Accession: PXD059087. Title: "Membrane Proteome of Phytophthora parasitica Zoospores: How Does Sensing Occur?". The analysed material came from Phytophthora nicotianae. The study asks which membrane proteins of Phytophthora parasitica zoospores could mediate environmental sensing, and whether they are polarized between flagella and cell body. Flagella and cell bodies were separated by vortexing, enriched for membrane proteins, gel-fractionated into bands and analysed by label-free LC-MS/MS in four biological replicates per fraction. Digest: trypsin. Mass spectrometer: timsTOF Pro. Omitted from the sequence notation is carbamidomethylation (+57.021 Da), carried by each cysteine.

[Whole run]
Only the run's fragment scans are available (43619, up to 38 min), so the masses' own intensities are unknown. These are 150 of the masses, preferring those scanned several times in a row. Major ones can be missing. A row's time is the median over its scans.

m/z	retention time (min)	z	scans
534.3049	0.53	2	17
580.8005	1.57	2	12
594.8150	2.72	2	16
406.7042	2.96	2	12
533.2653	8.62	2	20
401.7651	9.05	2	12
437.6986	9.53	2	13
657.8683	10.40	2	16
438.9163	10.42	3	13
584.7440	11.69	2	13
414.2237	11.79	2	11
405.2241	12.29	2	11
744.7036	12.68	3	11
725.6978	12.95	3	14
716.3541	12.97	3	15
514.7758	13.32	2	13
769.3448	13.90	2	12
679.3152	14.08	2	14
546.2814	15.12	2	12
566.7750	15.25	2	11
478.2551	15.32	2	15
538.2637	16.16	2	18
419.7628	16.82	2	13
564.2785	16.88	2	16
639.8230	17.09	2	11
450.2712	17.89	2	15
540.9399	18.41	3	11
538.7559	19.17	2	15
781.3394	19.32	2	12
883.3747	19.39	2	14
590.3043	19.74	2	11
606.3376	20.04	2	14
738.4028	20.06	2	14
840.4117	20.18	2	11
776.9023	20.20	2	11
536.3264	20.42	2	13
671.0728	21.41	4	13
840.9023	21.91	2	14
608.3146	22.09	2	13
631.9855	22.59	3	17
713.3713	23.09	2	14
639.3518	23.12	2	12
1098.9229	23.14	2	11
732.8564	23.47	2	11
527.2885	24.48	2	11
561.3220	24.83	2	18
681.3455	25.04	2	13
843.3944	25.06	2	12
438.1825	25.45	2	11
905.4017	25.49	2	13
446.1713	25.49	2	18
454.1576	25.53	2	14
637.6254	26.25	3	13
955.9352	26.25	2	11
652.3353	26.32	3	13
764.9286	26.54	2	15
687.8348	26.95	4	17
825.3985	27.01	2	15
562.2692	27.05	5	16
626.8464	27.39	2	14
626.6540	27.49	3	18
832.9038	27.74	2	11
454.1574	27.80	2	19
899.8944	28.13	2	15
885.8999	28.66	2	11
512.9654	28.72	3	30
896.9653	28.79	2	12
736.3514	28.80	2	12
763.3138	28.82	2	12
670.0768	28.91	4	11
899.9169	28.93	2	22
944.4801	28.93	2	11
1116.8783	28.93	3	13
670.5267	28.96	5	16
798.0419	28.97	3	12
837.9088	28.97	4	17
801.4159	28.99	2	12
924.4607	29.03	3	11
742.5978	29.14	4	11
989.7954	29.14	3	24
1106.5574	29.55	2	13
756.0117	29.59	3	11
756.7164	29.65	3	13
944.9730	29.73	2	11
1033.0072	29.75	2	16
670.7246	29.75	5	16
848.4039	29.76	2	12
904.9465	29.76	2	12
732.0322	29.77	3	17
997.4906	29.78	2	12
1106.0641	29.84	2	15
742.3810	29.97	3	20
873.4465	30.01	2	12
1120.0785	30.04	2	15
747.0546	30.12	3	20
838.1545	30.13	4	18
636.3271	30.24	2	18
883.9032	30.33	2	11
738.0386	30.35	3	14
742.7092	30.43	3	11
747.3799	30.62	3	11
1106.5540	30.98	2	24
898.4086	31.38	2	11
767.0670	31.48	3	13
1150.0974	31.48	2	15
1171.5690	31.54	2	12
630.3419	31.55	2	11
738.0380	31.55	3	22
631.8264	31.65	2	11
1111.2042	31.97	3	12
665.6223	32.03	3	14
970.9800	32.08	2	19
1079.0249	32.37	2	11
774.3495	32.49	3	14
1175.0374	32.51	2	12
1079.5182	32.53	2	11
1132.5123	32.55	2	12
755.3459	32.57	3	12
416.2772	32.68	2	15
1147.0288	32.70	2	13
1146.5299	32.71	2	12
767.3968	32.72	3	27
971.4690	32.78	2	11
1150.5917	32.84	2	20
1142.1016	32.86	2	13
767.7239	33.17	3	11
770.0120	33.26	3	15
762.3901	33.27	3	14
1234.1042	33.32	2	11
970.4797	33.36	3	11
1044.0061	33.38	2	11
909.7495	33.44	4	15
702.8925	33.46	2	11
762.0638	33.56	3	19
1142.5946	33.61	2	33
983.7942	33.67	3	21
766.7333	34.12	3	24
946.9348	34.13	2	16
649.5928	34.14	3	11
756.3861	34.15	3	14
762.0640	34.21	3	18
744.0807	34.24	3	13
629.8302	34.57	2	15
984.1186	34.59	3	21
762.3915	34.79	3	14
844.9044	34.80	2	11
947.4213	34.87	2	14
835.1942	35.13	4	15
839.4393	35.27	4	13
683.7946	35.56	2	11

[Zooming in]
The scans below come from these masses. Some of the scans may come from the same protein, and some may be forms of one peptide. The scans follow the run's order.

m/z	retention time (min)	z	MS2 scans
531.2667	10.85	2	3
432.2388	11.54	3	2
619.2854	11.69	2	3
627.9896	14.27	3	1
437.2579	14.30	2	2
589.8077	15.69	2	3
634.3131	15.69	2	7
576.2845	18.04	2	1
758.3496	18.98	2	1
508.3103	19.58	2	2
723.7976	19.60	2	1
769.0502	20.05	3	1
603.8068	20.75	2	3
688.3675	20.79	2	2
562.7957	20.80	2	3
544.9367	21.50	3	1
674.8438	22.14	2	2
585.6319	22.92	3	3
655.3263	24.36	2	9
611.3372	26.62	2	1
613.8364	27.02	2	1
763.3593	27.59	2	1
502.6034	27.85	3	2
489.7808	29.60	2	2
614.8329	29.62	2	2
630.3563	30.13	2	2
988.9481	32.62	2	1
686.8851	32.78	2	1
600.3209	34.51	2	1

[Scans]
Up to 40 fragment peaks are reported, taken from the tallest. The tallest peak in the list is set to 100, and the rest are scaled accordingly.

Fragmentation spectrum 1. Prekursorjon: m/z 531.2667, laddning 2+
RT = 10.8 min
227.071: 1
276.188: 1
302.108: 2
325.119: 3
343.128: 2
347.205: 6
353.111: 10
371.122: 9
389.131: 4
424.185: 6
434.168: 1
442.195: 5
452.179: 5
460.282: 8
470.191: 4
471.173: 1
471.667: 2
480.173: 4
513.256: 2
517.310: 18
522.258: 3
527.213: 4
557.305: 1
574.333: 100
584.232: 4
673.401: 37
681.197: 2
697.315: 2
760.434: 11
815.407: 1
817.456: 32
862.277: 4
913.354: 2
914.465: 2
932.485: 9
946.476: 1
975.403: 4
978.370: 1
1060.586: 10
Ranking: {"EDGSVGGIATR": "99%"}
Source protein: Electron transfer flavoprotein-ubiquinone oxidoreductase (L914_13662, W2IK50)
What each peak is:
- y3, 347.205
- y5, 517.310
- y6, 574.333
- y7, 673.401
- y8, 760.434
- y9, 817.456
- y10, 932.485
- b4, 389.131
- y6-NH3, 557.305
- y10-H2O, 914.465
- b4-H2O, 371.122
- b5-H2O, 470.191
- b6-H2O, 527.213
- b7-H2O, 584.232
- b8-H2O, 697.315
- p-H2O++, 522.258

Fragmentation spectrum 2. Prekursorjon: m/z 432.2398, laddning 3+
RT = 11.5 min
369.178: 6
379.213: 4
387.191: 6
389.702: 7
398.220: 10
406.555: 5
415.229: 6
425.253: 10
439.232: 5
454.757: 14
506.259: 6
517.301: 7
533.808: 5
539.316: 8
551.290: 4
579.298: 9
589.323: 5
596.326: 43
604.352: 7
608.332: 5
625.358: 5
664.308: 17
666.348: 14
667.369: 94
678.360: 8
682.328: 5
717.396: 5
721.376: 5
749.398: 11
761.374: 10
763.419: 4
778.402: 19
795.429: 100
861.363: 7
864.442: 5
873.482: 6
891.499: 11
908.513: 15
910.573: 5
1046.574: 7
Ranking: {"TEGVIQAGNLHR": "90%"}
Source protein: Glutathione peroxidase (AM588_10000740, A0A0W8CKN0)
What each peak is:
- y5, 596.326
- y6, 667.369
- y7, 795.429
- y7++, 398.220
- y8, 908.513
- y8++, 454.757
- b4, 387.191
- y7-NH3, 778.402
- y7-NH3++, 389.702
- b4-H2O, 369.178

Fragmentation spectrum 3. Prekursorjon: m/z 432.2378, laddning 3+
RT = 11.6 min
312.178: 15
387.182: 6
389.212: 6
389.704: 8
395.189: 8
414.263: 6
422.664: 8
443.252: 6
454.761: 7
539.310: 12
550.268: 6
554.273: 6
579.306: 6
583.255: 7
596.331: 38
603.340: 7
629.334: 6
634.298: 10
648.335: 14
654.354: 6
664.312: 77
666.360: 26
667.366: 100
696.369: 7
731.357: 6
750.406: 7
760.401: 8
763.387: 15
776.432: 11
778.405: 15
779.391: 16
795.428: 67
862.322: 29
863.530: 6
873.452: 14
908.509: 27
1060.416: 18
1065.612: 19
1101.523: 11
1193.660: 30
The same precursor as scan 2 and at about the same time. The peaks in common include that scan's b4, y5, y6, y7, y8 and y8++.
Ranking: {"TEGVIQAGNLHR": "99%"}
Source protein: Glutathione peroxidase (AM588_10000740, A0A0W8CKN0)
What each peak is:
- y2, 312.178
- y4, 539.310
- y5, 596.331
- y6, 667.366
- y7, 795.428
- y8, 908.509
- y8++, 454.761
- y11, 1193.660
- b4, 387.182
- y5-NH3, 579.306
- y7-NH3, 778.405
- y7-NH3++, 389.704

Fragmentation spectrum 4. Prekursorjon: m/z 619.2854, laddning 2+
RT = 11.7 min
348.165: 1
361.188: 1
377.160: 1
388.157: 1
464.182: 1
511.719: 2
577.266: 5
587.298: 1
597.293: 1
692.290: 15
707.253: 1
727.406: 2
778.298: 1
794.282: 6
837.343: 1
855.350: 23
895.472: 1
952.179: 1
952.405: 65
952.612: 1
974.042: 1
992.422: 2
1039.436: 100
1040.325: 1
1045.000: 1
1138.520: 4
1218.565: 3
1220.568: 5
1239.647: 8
Ranking: {"VVSPYDSEDAR": "99%"}
Source protein: Pyruvate dehydrogenase E1 component subunit beta (AM587_10011938, W2HYE5)
What each peak is:
- y3, 361.188
- y5, 577.266
- y6, 692.290
- y7, 855.350
- y8, 952.405
- y9, 1039.436
- y10, 1138.520
- b9, 992.422
- y7-H2O, 837.343
- y9-NH3++, 511.719
- int(PYDSED), 707.253

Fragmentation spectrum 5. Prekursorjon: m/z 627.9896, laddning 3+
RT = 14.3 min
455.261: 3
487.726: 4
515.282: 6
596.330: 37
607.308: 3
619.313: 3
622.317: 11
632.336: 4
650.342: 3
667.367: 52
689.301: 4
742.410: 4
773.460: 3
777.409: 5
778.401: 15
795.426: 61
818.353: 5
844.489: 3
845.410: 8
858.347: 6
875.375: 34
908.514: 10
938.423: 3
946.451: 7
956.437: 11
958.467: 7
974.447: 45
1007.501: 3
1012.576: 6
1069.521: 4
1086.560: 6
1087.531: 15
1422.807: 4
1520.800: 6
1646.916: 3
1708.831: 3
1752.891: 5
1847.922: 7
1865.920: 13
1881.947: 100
Compared with scan 2, the neutral mass is about 587.25 Da heavier. Recurring here: scan 2's y5, y6, y7 and y8. Moved by the same mass: that scan's b4 to 974.447 (b9 here).
Ranking: {"[Acetyl]-SSENKTEGVIQAGNLHR": "99%"}
Source protein: Glutathione peroxidase (AM588_10000740, A0A0W8CKN0)
What each peak is:
- y5, 596.330
- y6, 667.367
- y7, 795.426
- y8, 908.514
- y13, 1422.807
- y16, 1752.891
- b6, 689.301
- b7, 818.353
- b8, 875.375
- b9, 974.447
- b9++, 487.726
- b10, 1087.531
- y6-NH3, 650.342
- y7-NH3, 778.401
- b8-NH3, 858.347
- b9-H2O, 956.437
- b10-H2O, 1069.521
- b16-H2O++, 845.410
- a9, 946.451
- p-NH3+++, 622.317
- p, 1881.947

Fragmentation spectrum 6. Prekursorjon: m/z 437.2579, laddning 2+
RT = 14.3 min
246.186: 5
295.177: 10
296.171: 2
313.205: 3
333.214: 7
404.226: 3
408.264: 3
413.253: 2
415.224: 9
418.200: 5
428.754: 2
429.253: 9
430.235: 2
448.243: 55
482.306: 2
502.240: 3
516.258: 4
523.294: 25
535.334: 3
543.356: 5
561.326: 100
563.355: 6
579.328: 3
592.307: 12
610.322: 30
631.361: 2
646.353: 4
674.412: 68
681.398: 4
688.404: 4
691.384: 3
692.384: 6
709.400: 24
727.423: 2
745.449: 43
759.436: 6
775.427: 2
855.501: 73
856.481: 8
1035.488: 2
Ranking: {"QAIIDSVK": "99%"}
Source protein: Pyruvate dehydrogenase E1 component subunit beta (AM587_10011938, W2HYE5)
What each peak is:
- y2, 246.186
- y3, 333.214
- y4, 448.243
- y5, 561.326
- y6, 674.412
- y7, 745.449
- y4-H2O, 430.235
- b3-H2O, 295.177
- b4-H2O, 408.264
- b5-H2O, 523.294
- b6-H2O, 610.322
- int(IDSV), 415.224

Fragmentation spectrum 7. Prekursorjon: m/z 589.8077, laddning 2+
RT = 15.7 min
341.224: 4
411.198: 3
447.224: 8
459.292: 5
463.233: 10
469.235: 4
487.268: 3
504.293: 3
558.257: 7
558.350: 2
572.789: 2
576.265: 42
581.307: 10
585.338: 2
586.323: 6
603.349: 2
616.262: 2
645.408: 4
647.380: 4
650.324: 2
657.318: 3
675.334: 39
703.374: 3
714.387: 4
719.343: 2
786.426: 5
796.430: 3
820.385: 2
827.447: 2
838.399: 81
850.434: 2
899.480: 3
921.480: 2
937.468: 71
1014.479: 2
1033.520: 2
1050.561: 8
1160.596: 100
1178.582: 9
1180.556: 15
Ranking: {"QLVYVEANDK": "99%"}
Source protein: Glutathione peroxidase (AM588_10000740, A0A0W8CKN0)
What each peak is:
- y4, 447.224
- y5, 576.265
- y6, 675.334
- y7, 838.399
- y8, 937.468
- y8++, 469.235
- y9, 1050.561
- b3, 341.224
- b4, 504.293
- b5, 603.349
- y5-H2O, 558.257
- y6-H2O, 657.318
- y7-H2O, 820.385
- y7-NH3++, 411.198
- y9-NH3, 1033.520
- b5-H2O, 585.338
- b5-NH3, 586.323
- b6-H2O, 714.387
- b8-H2O, 899.480
- b9-H2O, 1014.479
- p-NH3++, 581.307

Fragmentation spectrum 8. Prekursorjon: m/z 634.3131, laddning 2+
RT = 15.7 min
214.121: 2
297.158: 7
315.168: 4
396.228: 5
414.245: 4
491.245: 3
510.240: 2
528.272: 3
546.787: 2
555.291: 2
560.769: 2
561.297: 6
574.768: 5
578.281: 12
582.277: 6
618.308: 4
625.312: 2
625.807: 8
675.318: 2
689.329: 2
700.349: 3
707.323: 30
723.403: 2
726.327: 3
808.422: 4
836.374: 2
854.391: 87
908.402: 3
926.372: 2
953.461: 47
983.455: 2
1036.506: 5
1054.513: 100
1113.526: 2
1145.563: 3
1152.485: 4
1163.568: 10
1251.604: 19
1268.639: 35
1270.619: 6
Ranking: {"NVTVFESETNK": "99%"}
Source protein: Glutathione peroxidase (AM588_10000740, A0A0W8CKN0)
What each peak is:
- y4, 491.245
- y5, 578.281
- y6, 707.323
- y7, 854.391
- y8, 953.461
- y9, 1054.513
- b2, 214.121
- b3, 315.168
- y7-H2O, 836.374
- y9-H2O, 1036.506
- b3-H2O, 297.158
- b4-H2O, 396.228
- p-H2O++, 625.312
- p-NH3++, 625.807

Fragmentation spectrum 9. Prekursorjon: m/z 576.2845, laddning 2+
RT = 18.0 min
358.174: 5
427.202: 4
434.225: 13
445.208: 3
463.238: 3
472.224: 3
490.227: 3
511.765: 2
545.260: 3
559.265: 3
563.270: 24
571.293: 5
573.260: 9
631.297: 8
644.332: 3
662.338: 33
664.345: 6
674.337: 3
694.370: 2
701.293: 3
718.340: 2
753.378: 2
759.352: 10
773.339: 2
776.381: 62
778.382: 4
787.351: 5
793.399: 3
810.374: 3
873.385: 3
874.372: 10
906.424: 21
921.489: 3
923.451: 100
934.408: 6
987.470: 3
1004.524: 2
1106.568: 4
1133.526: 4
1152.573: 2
Ranking: {"EVFNVEDTAK": "99%"}
Source protein: Glutathione peroxidase (AM588_10000740, A0A0W8CKN0)
What each peak is:
- y4, 434.225
- y5, 563.270
- y6, 662.338
- y7, 776.381
- y8, 923.451
- y9++, 511.765
- b4, 490.227
- b6, 718.340
- b8, 934.408
- y5-H2O, 545.260
- y6-H2O, 644.332
- y7-NH3, 759.352
- y8-NH3, 906.424
- b3-H2O, 358.174
- b4-H2O, 472.224
- b5-H2O, 571.293

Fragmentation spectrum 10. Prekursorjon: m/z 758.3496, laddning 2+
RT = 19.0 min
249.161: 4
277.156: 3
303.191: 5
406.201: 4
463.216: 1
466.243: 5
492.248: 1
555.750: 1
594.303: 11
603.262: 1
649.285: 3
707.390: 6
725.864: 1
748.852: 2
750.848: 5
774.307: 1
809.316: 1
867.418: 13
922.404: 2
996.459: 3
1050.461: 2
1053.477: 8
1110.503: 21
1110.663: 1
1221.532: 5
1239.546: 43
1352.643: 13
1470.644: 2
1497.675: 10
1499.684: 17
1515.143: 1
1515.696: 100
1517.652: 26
Ranking: {"YLEGGECIQYGAR": "99%"}
Source protein: Electron transfer flavoprotein-ubiquinone oxidoreductase (L914_13662, W2IK50)
What each peak is:
- y4, 466.243
- y5, 594.303
- y6, 707.390
- y7, 867.418
- y8, 996.459
- y9, 1053.477
- y10, 1110.503
- y10++, 555.750
- y11, 1239.546
- y12, 1352.643
- b2, 277.156
- b3, 406.201
- b4, 463.216
- b6, 649.285
- b7, 809.316
- b8, 922.404
- b9, 1050.461
- y11-H2O, 1221.532
- a2, 249.161
- p, 1515.696

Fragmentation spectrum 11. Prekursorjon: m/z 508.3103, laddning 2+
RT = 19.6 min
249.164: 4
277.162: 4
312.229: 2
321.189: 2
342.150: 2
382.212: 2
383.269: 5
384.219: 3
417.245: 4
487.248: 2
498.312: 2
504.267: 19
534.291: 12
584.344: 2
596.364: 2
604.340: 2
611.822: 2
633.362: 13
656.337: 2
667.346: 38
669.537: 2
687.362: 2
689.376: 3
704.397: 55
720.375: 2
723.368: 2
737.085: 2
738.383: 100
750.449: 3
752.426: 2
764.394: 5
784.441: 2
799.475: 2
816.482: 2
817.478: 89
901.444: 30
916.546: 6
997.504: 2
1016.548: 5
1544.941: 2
Ranking: {"VVLAVNVSSK": "99%"}
Source protein: Glutathione peroxidase (AM588_10000740, A0A0W8CKN0)
What each peak is:
- y5, 534.291
- y6, 633.362
- y7, 704.397
- y8, 817.478
- y9, 916.546
- b3, 312.229
- b4, 383.269
- y7-NH3, 687.362
- y8-H2O, 799.475

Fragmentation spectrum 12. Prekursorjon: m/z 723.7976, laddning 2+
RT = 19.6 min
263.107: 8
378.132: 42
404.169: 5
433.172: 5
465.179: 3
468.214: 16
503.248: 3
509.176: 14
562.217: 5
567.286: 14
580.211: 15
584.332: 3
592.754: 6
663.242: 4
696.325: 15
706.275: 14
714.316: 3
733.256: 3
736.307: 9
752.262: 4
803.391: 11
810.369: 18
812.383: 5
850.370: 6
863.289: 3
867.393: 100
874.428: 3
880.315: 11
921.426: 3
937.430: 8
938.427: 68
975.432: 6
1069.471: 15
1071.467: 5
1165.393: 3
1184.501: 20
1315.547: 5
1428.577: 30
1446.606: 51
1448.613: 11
Ranking: {"DFDMAGNEVSM[Oxidation]SK": "99%"}
Source protein: Glutathione peroxidase (AM588_10000740, A0A0W8CKN0)
What each peak is:
- y4, 468.214
- y5, 567.286
- y6, 696.325
- y7, 810.369
- y8, 867.393
- y9, 938.427
- y10, 1069.471
- y11, 1184.501
- y11++, 592.754
- b2, 263.107
- b3, 378.132
- b4, 509.176
- b5, 580.211
- b8, 880.315
- y8-CH4SO, 803.391
- y8-NH3, 850.370
- y9-CH4SO, 874.428
- b7-H2O, 733.256
- b8-NH3, 863.289
- p, 1446.606

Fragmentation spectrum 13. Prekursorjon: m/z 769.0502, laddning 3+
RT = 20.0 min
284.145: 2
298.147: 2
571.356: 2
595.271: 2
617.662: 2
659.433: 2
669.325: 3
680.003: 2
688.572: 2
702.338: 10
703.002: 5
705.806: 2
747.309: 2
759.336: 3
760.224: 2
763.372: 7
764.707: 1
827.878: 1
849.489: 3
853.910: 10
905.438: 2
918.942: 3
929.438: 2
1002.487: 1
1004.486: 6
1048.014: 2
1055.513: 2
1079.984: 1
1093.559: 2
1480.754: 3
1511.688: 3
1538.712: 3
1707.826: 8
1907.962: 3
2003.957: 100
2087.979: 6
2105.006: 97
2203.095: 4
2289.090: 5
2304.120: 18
Ranking: unassigned

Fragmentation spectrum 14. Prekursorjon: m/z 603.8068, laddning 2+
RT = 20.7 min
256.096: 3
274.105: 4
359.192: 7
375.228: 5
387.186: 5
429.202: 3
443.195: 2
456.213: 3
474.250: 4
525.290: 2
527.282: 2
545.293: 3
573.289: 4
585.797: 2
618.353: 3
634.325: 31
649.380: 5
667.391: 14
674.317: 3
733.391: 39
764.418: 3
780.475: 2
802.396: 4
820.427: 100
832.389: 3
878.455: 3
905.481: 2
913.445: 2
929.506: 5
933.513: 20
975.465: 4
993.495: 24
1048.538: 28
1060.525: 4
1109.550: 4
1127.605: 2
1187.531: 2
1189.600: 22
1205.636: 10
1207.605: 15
Ranking: {"GTDLSVCVVEK": "99%"}
Source protein: Electron transfer flavoprotein-ubiquinone oxidoreductase (L914_13662, W2IK50)
What each peak is:
- y3, 375.228
- y5, 634.325
- y6, 733.391
- y7, 820.427
- y8, 933.513
- y9, 1048.538
- b3, 274.105
- b4, 387.186
- b6, 573.289
- b8, 832.389
- b3-H2O, 256.096
- b5-H2O, 456.213
- b9-H2O, 913.445
- a4, 359.192
- a6, 545.293

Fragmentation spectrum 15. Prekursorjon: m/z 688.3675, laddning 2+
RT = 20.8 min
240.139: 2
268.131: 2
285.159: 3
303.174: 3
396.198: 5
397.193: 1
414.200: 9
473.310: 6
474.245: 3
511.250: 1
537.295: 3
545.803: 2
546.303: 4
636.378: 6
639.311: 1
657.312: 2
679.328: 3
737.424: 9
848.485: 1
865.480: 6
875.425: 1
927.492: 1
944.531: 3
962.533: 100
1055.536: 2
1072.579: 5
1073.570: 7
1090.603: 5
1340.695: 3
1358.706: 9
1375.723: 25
Ranking: {"EGVQPQTYGIGVK": "99%"}
Source protein: Electron transfer flavoprotein-ubiquinone oxidoreductase (L914_13662, W2IK50)
What each peak is:
- y5, 473.310
- y6, 636.378
- y7, 737.424
- y8, 865.480
- y9, 962.533
- y10, 1090.603
- y10++, 545.803
- b4, 414.200
- b5, 511.250
- b6, 639.311
- y9-H2O, 944.531
- y10-H2O, 1072.579
- y10-NH3, 1073.570
- y10-NH3++, 537.295
- b3-H2O, 268.131
- p, 1375.723
- int(GVQ), 285.159

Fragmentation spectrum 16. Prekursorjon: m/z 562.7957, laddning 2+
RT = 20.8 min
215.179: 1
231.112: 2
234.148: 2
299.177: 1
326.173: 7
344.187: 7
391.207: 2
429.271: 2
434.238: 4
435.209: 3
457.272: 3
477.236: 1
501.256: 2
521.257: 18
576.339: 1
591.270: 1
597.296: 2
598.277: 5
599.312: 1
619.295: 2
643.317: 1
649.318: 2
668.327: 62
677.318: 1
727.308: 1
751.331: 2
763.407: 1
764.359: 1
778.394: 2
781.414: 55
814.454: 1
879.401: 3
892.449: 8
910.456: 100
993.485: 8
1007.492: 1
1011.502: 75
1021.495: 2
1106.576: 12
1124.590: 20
Ranking: {"ITEIFSAESK": "99%"}
Source protein: Glutathione peroxidase (AM588_10000740, A0A0W8CKN0)
What each peak is:
- y2, 234.148
- y5, 521.257
- y6, 668.327
- y7, 781.414
- y7++, 391.207
- y8, 910.456
- y9, 1011.502
- b3, 344.187
- b4, 457.272
- y7-H2O, 763.407
- y8-H2O, 892.449
- y9-H2O, 993.485
- b3-H2O, 326.173
- a4, 429.271
- p, 1124.590
- int(EIFS), 477.236

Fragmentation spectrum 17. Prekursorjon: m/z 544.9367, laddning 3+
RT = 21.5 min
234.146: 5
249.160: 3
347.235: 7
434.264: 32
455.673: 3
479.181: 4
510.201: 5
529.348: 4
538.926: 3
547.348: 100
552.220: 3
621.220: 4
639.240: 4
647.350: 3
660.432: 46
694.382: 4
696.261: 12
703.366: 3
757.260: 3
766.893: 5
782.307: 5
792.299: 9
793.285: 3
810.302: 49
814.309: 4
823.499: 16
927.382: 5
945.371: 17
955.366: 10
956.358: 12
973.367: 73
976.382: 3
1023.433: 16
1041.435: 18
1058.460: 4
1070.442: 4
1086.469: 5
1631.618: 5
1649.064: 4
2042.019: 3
Ranking: {"EEHNEGNYIISLSK": "99%"}
Source protein: Electron transfer flavoprotein-ubiquinone oxidoreductase (L914_13662, W2IK50)
What each peak is:
- y2, 234.146
- y3, 347.235
- y4, 434.264
- y5, 547.348
- y6, 660.432
- y7, 823.499
- b4, 510.201
- b5, 639.240
- b6, 696.261
- b7, 810.302
- b8, 973.367
- b9, 1086.469
- b5-H2O, 621.220
- b7-H2O, 792.299
- b7-NH3, 793.285
- b8-H2O, 955.366
- a7, 782.307
- a8, 945.371
- a9, 1058.460
- p-H2O+++, 538.926

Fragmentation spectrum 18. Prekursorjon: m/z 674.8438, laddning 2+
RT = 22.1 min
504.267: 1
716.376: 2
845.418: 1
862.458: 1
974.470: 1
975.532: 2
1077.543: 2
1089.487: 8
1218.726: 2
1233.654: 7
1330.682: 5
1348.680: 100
Ranking: {"DRPLSFEEDIK": "99%"}
Source protein: Glutathione peroxidase (AM588_10000740, A0A0W8CKN0)
What each peak is:
- y4, 504.267
- y9, 1077.543
- y10, 1233.654
- b6, 716.376
- b7, 845.418
- b8, 974.470
- b9, 1089.487
- p, 1348.680

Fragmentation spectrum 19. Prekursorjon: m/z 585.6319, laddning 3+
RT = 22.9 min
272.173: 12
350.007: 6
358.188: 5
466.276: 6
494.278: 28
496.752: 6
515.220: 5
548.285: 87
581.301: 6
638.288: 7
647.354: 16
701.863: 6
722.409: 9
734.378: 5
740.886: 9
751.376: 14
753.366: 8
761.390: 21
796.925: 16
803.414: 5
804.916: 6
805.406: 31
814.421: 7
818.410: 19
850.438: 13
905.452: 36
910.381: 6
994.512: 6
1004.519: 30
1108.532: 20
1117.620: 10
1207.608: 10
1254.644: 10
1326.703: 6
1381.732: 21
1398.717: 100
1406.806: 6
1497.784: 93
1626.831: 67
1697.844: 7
Ranking: {"GAEVGSHIVSGNVFEPR": "99%"}
Source protein: Electron transfer flavoprotein-ubiquinone oxidoreductase (L914_13662, W2IK50)
What each peak is:
- y2, 272.173
- y4, 548.285
- y5, 647.354
- y6, 761.390
- y7, 818.410
- y8, 905.452
- y9, 1004.519
- y13, 1398.717
- y14, 1497.784
- y15, 1626.831
- b7, 638.288
- b8, 751.376
- b9, 850.438
- b12, 1108.532
- b13, 1207.608
- y14-NH3++, 740.886
- y15-H2O++, 804.916
- y15-NH3++, 805.406

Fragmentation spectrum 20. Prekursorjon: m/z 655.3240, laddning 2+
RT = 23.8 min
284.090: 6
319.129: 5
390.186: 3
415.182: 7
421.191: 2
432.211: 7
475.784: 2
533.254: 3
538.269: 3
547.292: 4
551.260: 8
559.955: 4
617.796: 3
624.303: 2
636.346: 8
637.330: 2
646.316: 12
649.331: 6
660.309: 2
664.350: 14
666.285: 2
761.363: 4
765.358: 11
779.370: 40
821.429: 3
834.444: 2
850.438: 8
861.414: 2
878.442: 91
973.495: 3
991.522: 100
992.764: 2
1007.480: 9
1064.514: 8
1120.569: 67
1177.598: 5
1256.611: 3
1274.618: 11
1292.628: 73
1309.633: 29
Ranking: none found

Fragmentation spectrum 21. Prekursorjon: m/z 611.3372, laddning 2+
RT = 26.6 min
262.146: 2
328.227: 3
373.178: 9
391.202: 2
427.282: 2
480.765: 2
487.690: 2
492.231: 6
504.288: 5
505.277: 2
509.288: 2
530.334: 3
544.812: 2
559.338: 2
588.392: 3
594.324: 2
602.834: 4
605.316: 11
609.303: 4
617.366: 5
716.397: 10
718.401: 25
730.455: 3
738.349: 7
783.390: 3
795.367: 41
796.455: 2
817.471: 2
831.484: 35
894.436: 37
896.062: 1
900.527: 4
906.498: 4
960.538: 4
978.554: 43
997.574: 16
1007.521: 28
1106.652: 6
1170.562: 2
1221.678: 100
Ranking: {"DKFLLLTEDK": "99%"}
Source protein: Electron transfer flavoprotein-ubiquinone oxidoreductase (L914_13662, W2IK50)
What each peak is:
- y4, 492.231
- y5, 605.316
- y6, 718.401
- y8, 978.554
- y9, 1106.652
- b3, 391.202
- b4, 504.288
- b5, 617.366
- b6, 730.455
- b7, 831.484
- b8, 960.538
- b8++, 480.765
- y3-H2O, 373.178
- y9-H2O++, 544.812
- p-NH3++, 602.834
- p, 1221.678
- int(LLT), 328.227

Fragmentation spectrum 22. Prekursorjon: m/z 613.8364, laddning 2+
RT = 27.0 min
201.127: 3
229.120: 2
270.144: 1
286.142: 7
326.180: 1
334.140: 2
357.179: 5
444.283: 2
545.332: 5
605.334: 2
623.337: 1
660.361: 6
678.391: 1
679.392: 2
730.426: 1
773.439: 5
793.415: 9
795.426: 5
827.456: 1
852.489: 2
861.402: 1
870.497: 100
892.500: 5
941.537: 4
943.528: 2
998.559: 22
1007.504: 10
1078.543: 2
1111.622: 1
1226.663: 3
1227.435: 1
Ranking: {"DLGAPLDTPVTK": "99%"}
Source protein: Electron transfer flavoprotein-ubiquinone oxidoreductase (L914_13662, W2IK50)
What each peak is:
- y4, 444.283
- y5, 545.332
- y6, 660.361
- y7, 773.439
- y8, 870.497
- y9, 941.537
- y10, 998.559
- b2, 229.120
- b3, 286.142
- b4, 357.179
- y8-H2O, 852.489
- a2, 201.127
- p, 1226.663

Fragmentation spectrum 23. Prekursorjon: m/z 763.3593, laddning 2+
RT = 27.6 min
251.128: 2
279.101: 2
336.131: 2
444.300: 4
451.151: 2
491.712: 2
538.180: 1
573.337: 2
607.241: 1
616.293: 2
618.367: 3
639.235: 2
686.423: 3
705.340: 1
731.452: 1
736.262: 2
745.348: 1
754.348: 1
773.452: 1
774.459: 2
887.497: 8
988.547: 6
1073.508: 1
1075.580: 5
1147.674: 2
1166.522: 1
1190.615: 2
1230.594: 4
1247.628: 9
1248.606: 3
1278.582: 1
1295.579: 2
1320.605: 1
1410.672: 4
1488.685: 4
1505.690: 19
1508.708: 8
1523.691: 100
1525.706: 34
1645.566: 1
Ranking: {"DYGDSTNSLEAVVR": "99%"}
Source protein: Delta-aminolevulinic acid dehydratase (AM587_10017375, W2LMP0)
What each peak is:
- y4, 444.300
- y5, 573.337
- y6, 686.423
- y7, 773.452
- y8, 887.497
- y9, 988.547
- y10, 1075.580
- y11, 1190.615
- y12, 1247.628
- y13, 1410.672
- b2, 279.101
- b4, 451.151
- b5, 538.180
- b6, 639.235
- y12-NH3, 1230.594
- p-H2O++, 754.348

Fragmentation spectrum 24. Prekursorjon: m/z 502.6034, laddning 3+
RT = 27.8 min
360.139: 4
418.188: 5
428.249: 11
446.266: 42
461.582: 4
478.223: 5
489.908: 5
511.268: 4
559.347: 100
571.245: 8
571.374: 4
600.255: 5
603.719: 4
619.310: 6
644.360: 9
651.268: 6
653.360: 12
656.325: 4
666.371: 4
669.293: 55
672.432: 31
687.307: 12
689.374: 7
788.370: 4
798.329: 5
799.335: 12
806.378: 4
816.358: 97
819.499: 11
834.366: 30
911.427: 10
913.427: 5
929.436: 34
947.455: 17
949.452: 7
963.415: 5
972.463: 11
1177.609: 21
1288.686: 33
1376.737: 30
Ranking: {"EAQDKDFLIEIGK": "99%"}
Source protein: Pyruvate dehydrogenase E1 component subunit beta (AM587_10011938, W2HYE5)
What each peak is:
- y4, 446.266
- y5, 559.347
- y6, 672.432
- y7, 819.499
- y11++, 653.360
- y12, 1376.737
- b6, 687.307
- b7, 834.366
- b8, 947.455
- y4-H2O, 428.249
- y11-NH3, 1288.686
- y11-H2O++, 644.360
- b6-H2O, 669.293
- b7-H2O, 816.358
- b8-H2O, 929.436

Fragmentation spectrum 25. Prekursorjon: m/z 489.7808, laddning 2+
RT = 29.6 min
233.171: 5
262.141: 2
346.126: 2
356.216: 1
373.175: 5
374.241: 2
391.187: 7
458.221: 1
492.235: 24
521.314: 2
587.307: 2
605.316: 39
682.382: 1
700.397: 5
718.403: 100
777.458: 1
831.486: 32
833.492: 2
Against scan 21, the neutral mass is about 243.11 Da lighter. Shared peaks include that scan's y4, y5 and y6.
Ranking: {"FLLLTEDK": "99%"}
Source protein: Electron transfer flavoprotein-ubiquinone oxidoreductase (L914_13662, W2IK50)
What each peak is:
- y2, 262.141
- y3, 391.187
- y4, 492.235
- y5, 605.316
- y6, 718.403
- y7, 831.486
- b3, 374.241
- y3-H2O, 373.175
- y5-H2O, 587.307
- y6-H2O, 700.397
- int(TED), 346.126

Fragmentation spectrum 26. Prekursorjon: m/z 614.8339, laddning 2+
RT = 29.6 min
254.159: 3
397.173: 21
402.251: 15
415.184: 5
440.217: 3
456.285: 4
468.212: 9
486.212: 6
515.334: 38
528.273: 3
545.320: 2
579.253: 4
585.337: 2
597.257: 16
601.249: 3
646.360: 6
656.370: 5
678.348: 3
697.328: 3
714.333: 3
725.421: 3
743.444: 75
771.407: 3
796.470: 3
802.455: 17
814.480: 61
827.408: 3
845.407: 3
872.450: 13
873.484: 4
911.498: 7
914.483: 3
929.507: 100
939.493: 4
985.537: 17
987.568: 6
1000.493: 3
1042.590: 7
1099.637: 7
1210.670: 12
Ranking: {"EGIDAEVINLR": "99%"}
Source protein: Pyruvate dehydrogenase E1 component subunit beta (AM587_10011938, W2HYE5)
What each peak is:
- y3, 402.251
- y4, 515.334
- y6, 743.444
- y7, 814.480
- y8, 929.507
- y9, 1042.590
- b4, 415.184
- b7, 714.333
- b8, 827.408
- y7-H2O, 796.470
- y8-H2O, 911.498
- b4-H2O, 397.173
- b5-H2O, 468.212
- b6-H2O, 597.257

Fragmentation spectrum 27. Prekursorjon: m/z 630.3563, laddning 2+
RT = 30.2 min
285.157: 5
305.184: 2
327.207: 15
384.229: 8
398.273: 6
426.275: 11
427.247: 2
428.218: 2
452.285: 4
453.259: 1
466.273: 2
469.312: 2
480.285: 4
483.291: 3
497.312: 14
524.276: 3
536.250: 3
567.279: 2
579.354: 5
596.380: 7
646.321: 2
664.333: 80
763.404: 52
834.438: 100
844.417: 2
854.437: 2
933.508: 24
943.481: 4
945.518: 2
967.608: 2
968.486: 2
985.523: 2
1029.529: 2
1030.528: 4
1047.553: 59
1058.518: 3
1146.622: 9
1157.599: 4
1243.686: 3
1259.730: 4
Ranking: none found

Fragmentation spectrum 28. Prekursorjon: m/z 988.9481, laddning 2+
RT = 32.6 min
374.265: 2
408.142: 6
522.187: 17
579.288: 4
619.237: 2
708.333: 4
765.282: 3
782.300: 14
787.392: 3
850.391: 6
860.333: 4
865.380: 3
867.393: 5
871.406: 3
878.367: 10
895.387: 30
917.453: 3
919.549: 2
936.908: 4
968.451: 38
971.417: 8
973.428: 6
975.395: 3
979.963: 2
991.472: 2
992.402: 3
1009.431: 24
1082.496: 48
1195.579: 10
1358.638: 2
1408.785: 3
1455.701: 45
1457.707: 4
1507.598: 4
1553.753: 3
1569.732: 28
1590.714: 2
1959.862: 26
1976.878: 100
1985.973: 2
Ranking: {"DYENPYINPYEEFQR": "99%"}
Source protein: Electron transfer flavoprotein-ubiquinone oxidoreductase (L914_13662, W2IK50)
What each peak is:
- y4, 579.288
- y5, 708.333
- y6, 871.406
- y7, 968.451
- y8, 1082.496
- y9, 1195.579
- y10, 1358.638
- y11, 1455.701
- y12, 1569.732
- b3, 408.142
- b4, 522.187
- b5, 619.237
- b6, 782.300
- b7, 895.387
- b8, 1009.431
- b6-NH3, 765.282
- b7-NH3, 878.367
- b8-NH3, 992.402
- a7, 867.393
- p, 1976.878

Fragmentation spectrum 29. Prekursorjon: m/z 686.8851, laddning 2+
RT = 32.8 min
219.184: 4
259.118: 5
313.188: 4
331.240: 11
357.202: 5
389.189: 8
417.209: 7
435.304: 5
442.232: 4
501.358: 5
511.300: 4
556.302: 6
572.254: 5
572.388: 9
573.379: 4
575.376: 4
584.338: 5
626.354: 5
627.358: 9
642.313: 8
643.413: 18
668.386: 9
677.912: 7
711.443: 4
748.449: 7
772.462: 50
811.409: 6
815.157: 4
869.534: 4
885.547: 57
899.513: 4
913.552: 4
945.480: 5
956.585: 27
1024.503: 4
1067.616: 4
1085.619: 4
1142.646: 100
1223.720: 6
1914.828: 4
Ranking: {"MVGEALEAAAVLAK": "99%"}
Source protein: Pyruvate dehydrogenase E1 component subunit beta (AM587_10011938, W2HYE5)
What each peak is:
- y3, 331.240
- y6, 572.388
- y7, 643.413
- y8, 772.462
- y9, 885.547
- y10, 956.585
- y11, 1085.619
- y12, 1142.646
- y11-H2O, 1067.616
- y13-H2O, 1223.720
- b11-H2O, 1024.503
- int(AAAV), 313.188

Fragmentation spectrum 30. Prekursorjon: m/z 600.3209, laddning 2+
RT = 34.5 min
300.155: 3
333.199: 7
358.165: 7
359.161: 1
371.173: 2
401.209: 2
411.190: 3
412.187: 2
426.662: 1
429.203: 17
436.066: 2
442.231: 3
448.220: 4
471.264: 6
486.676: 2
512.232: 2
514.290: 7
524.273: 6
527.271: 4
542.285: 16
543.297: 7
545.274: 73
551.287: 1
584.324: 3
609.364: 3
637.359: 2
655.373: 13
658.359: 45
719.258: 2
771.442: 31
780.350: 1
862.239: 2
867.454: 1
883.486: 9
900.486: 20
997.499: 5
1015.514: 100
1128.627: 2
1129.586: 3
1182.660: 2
Ranking: {"ALDELLPDWK": "99%"}
Source protein: Electron transfer flavoprotein-ubiquinone oxidoreductase (L914_13662, W2IK50)
What each peak is:
- y3, 448.220
- y4, 545.274
- y5, 658.359
- y6, 771.442
- y7, 900.486
- y8, 1015.514
- b3, 300.155
- b4, 429.203
- b5, 542.285
- b6, 655.373
- b8, 867.454
- y7-NH3++, 442.231
- y8-H2O, 997.499
- b4-H2O, 411.190
- b5-H2O, 524.273
- b6-H2O, 637.359
- a5, 514.290
- int(LDE), 358.165

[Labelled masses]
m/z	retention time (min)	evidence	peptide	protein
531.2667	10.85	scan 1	EDGSVGGIATR	Electron transfer flavoprotein-ubiquinone oxidoreductase (W2IK50)
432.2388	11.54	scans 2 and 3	TEGVIQAGNLHR	Glutathione peroxidase (A0A0W8CKN0)
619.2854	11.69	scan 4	VVSPYDSEDAR	Pyruvate dehydrogenase E1 component subunit beta (W2HYE5)
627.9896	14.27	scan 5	[Acetyl]-SSENKTEGVIQAGNLHR	Glutathione peroxidase (A0A0W8CKN0)
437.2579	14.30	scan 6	QAIIDSVK	Pyruvate dehydrogenase E1 component subunit beta (W2HYE5)
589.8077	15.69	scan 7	QLVYVEANDK	Glutathione peroxidase (A0A0W8CKN0)
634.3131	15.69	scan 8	NVTVFESETNK	Glutathione peroxidase (A0A0W8CKN0)
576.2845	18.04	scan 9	EVFNVEDTAK	Glutathione peroxidase (A0A0W8CKN0)
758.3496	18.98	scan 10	YLEGGECIQYGAR	Electron transfer flavoprotein-ubiquinone oxidoreductase (W2IK50)
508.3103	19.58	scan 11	VVLAVNVSSK	Glutathione peroxidase (A0A0W8CKN0)
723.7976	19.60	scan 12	DFDMAGNEVSM[Oxidation]SK	Glutathione peroxidase (A0A0W8CKN0)
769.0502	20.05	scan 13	unassigned	-
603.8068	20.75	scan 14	GTDLSVCVVEK	Electron transfer flavoprotein-ubiquinone oxidoreductase (W2IK50)
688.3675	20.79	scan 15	EGVQPQTYGIGVK	Electron transfer flavoprotein-ubiquinone oxidoreductase (W2IK50)
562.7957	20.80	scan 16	ITEIFSAESK	Glutathione peroxidase (A0A0W8CKN0)
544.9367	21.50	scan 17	EEHNEGNYIISLSK	Electron transfer flavoprotein-ubiquinone oxidoreductase (W2IK50)
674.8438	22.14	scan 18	DRPLSFEEDIK	Glutathione peroxidase (A0A0W8CKN0)
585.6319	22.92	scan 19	GAEVGSHIVSGNVFEPR	Electron transfer flavoprotein-ubiquinone oxidoreductase (W2IK50)
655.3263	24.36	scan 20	unassigned	-
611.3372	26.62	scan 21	DKFLLLTEDK	Electron transfer flavoprotein-ubiquinone oxidoreductase (W2IK50)
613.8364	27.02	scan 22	DLGAPLDTPVTK	Electron transfer flavoprotein-ubiquinone oxidoreductase (W2IK50)
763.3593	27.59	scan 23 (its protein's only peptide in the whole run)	DYGDSTNSLEAVVR	Delta-aminolevulinic acid dehydratase (W2LMP0) (rests on one peptide)
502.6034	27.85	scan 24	EAQDKDFLIEIGK	Pyruvate dehydrogenase E1 component subunit beta (W2HYE5)
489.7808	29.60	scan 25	FLLLTEDK	Electron transfer flavoprotein-ubiquinone oxidoreductase (W2IK50)
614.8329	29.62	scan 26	EGIDAEVINLR	Pyruvate dehydrogenase E1 component subunit beta (W2HYE5)
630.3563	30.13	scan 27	unassigned	-
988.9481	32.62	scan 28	DYENPYINPYEEFQR	Electron transfer flavoprotein-ubiquinone oxidoreductase (W2IK50)
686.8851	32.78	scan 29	MVGEALEAAAVLAK	Pyruvate dehydrogenase E1 component subunit beta (W2HYE5)
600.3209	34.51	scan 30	ALDELLPDWK	Electron transfer flavoprotein-ubiquinone oxidoreductase (W2IK50)

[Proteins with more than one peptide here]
- Scans 1, 10, 14, 15, 17, 19, 21, 22, 25, 28 and 30: 11 peptides of Electron transfer flavoprotein-ubiquinone oxidoreductase (L914_13662, W2IK50). These scans cover residues 75-134, 146-159, 188-198, 245-257, 311-325 and 335-347 of its 610 residues.
- Scans 2, 3, 5, 7, 8, 9, 11, 12, 16 and 18: 9 peptides of Glutathione peroxidase (AM588_10000740, A0A0W8CKN0). These scans cover residues 2-18, 32-41, 44-54, 86-95, 114-123, 132-144, 149-158 and 268-278 of its 288 residues.
- Scans 4, 6, 24, 26 and 29: 5 peptides of Pyruvate dehydrogenase E1 component subunit beta (AM587_10011938, W2HYE5). These scans cover residues 172-182, 213-225, 243-267 and 275-282 of its 359 residues.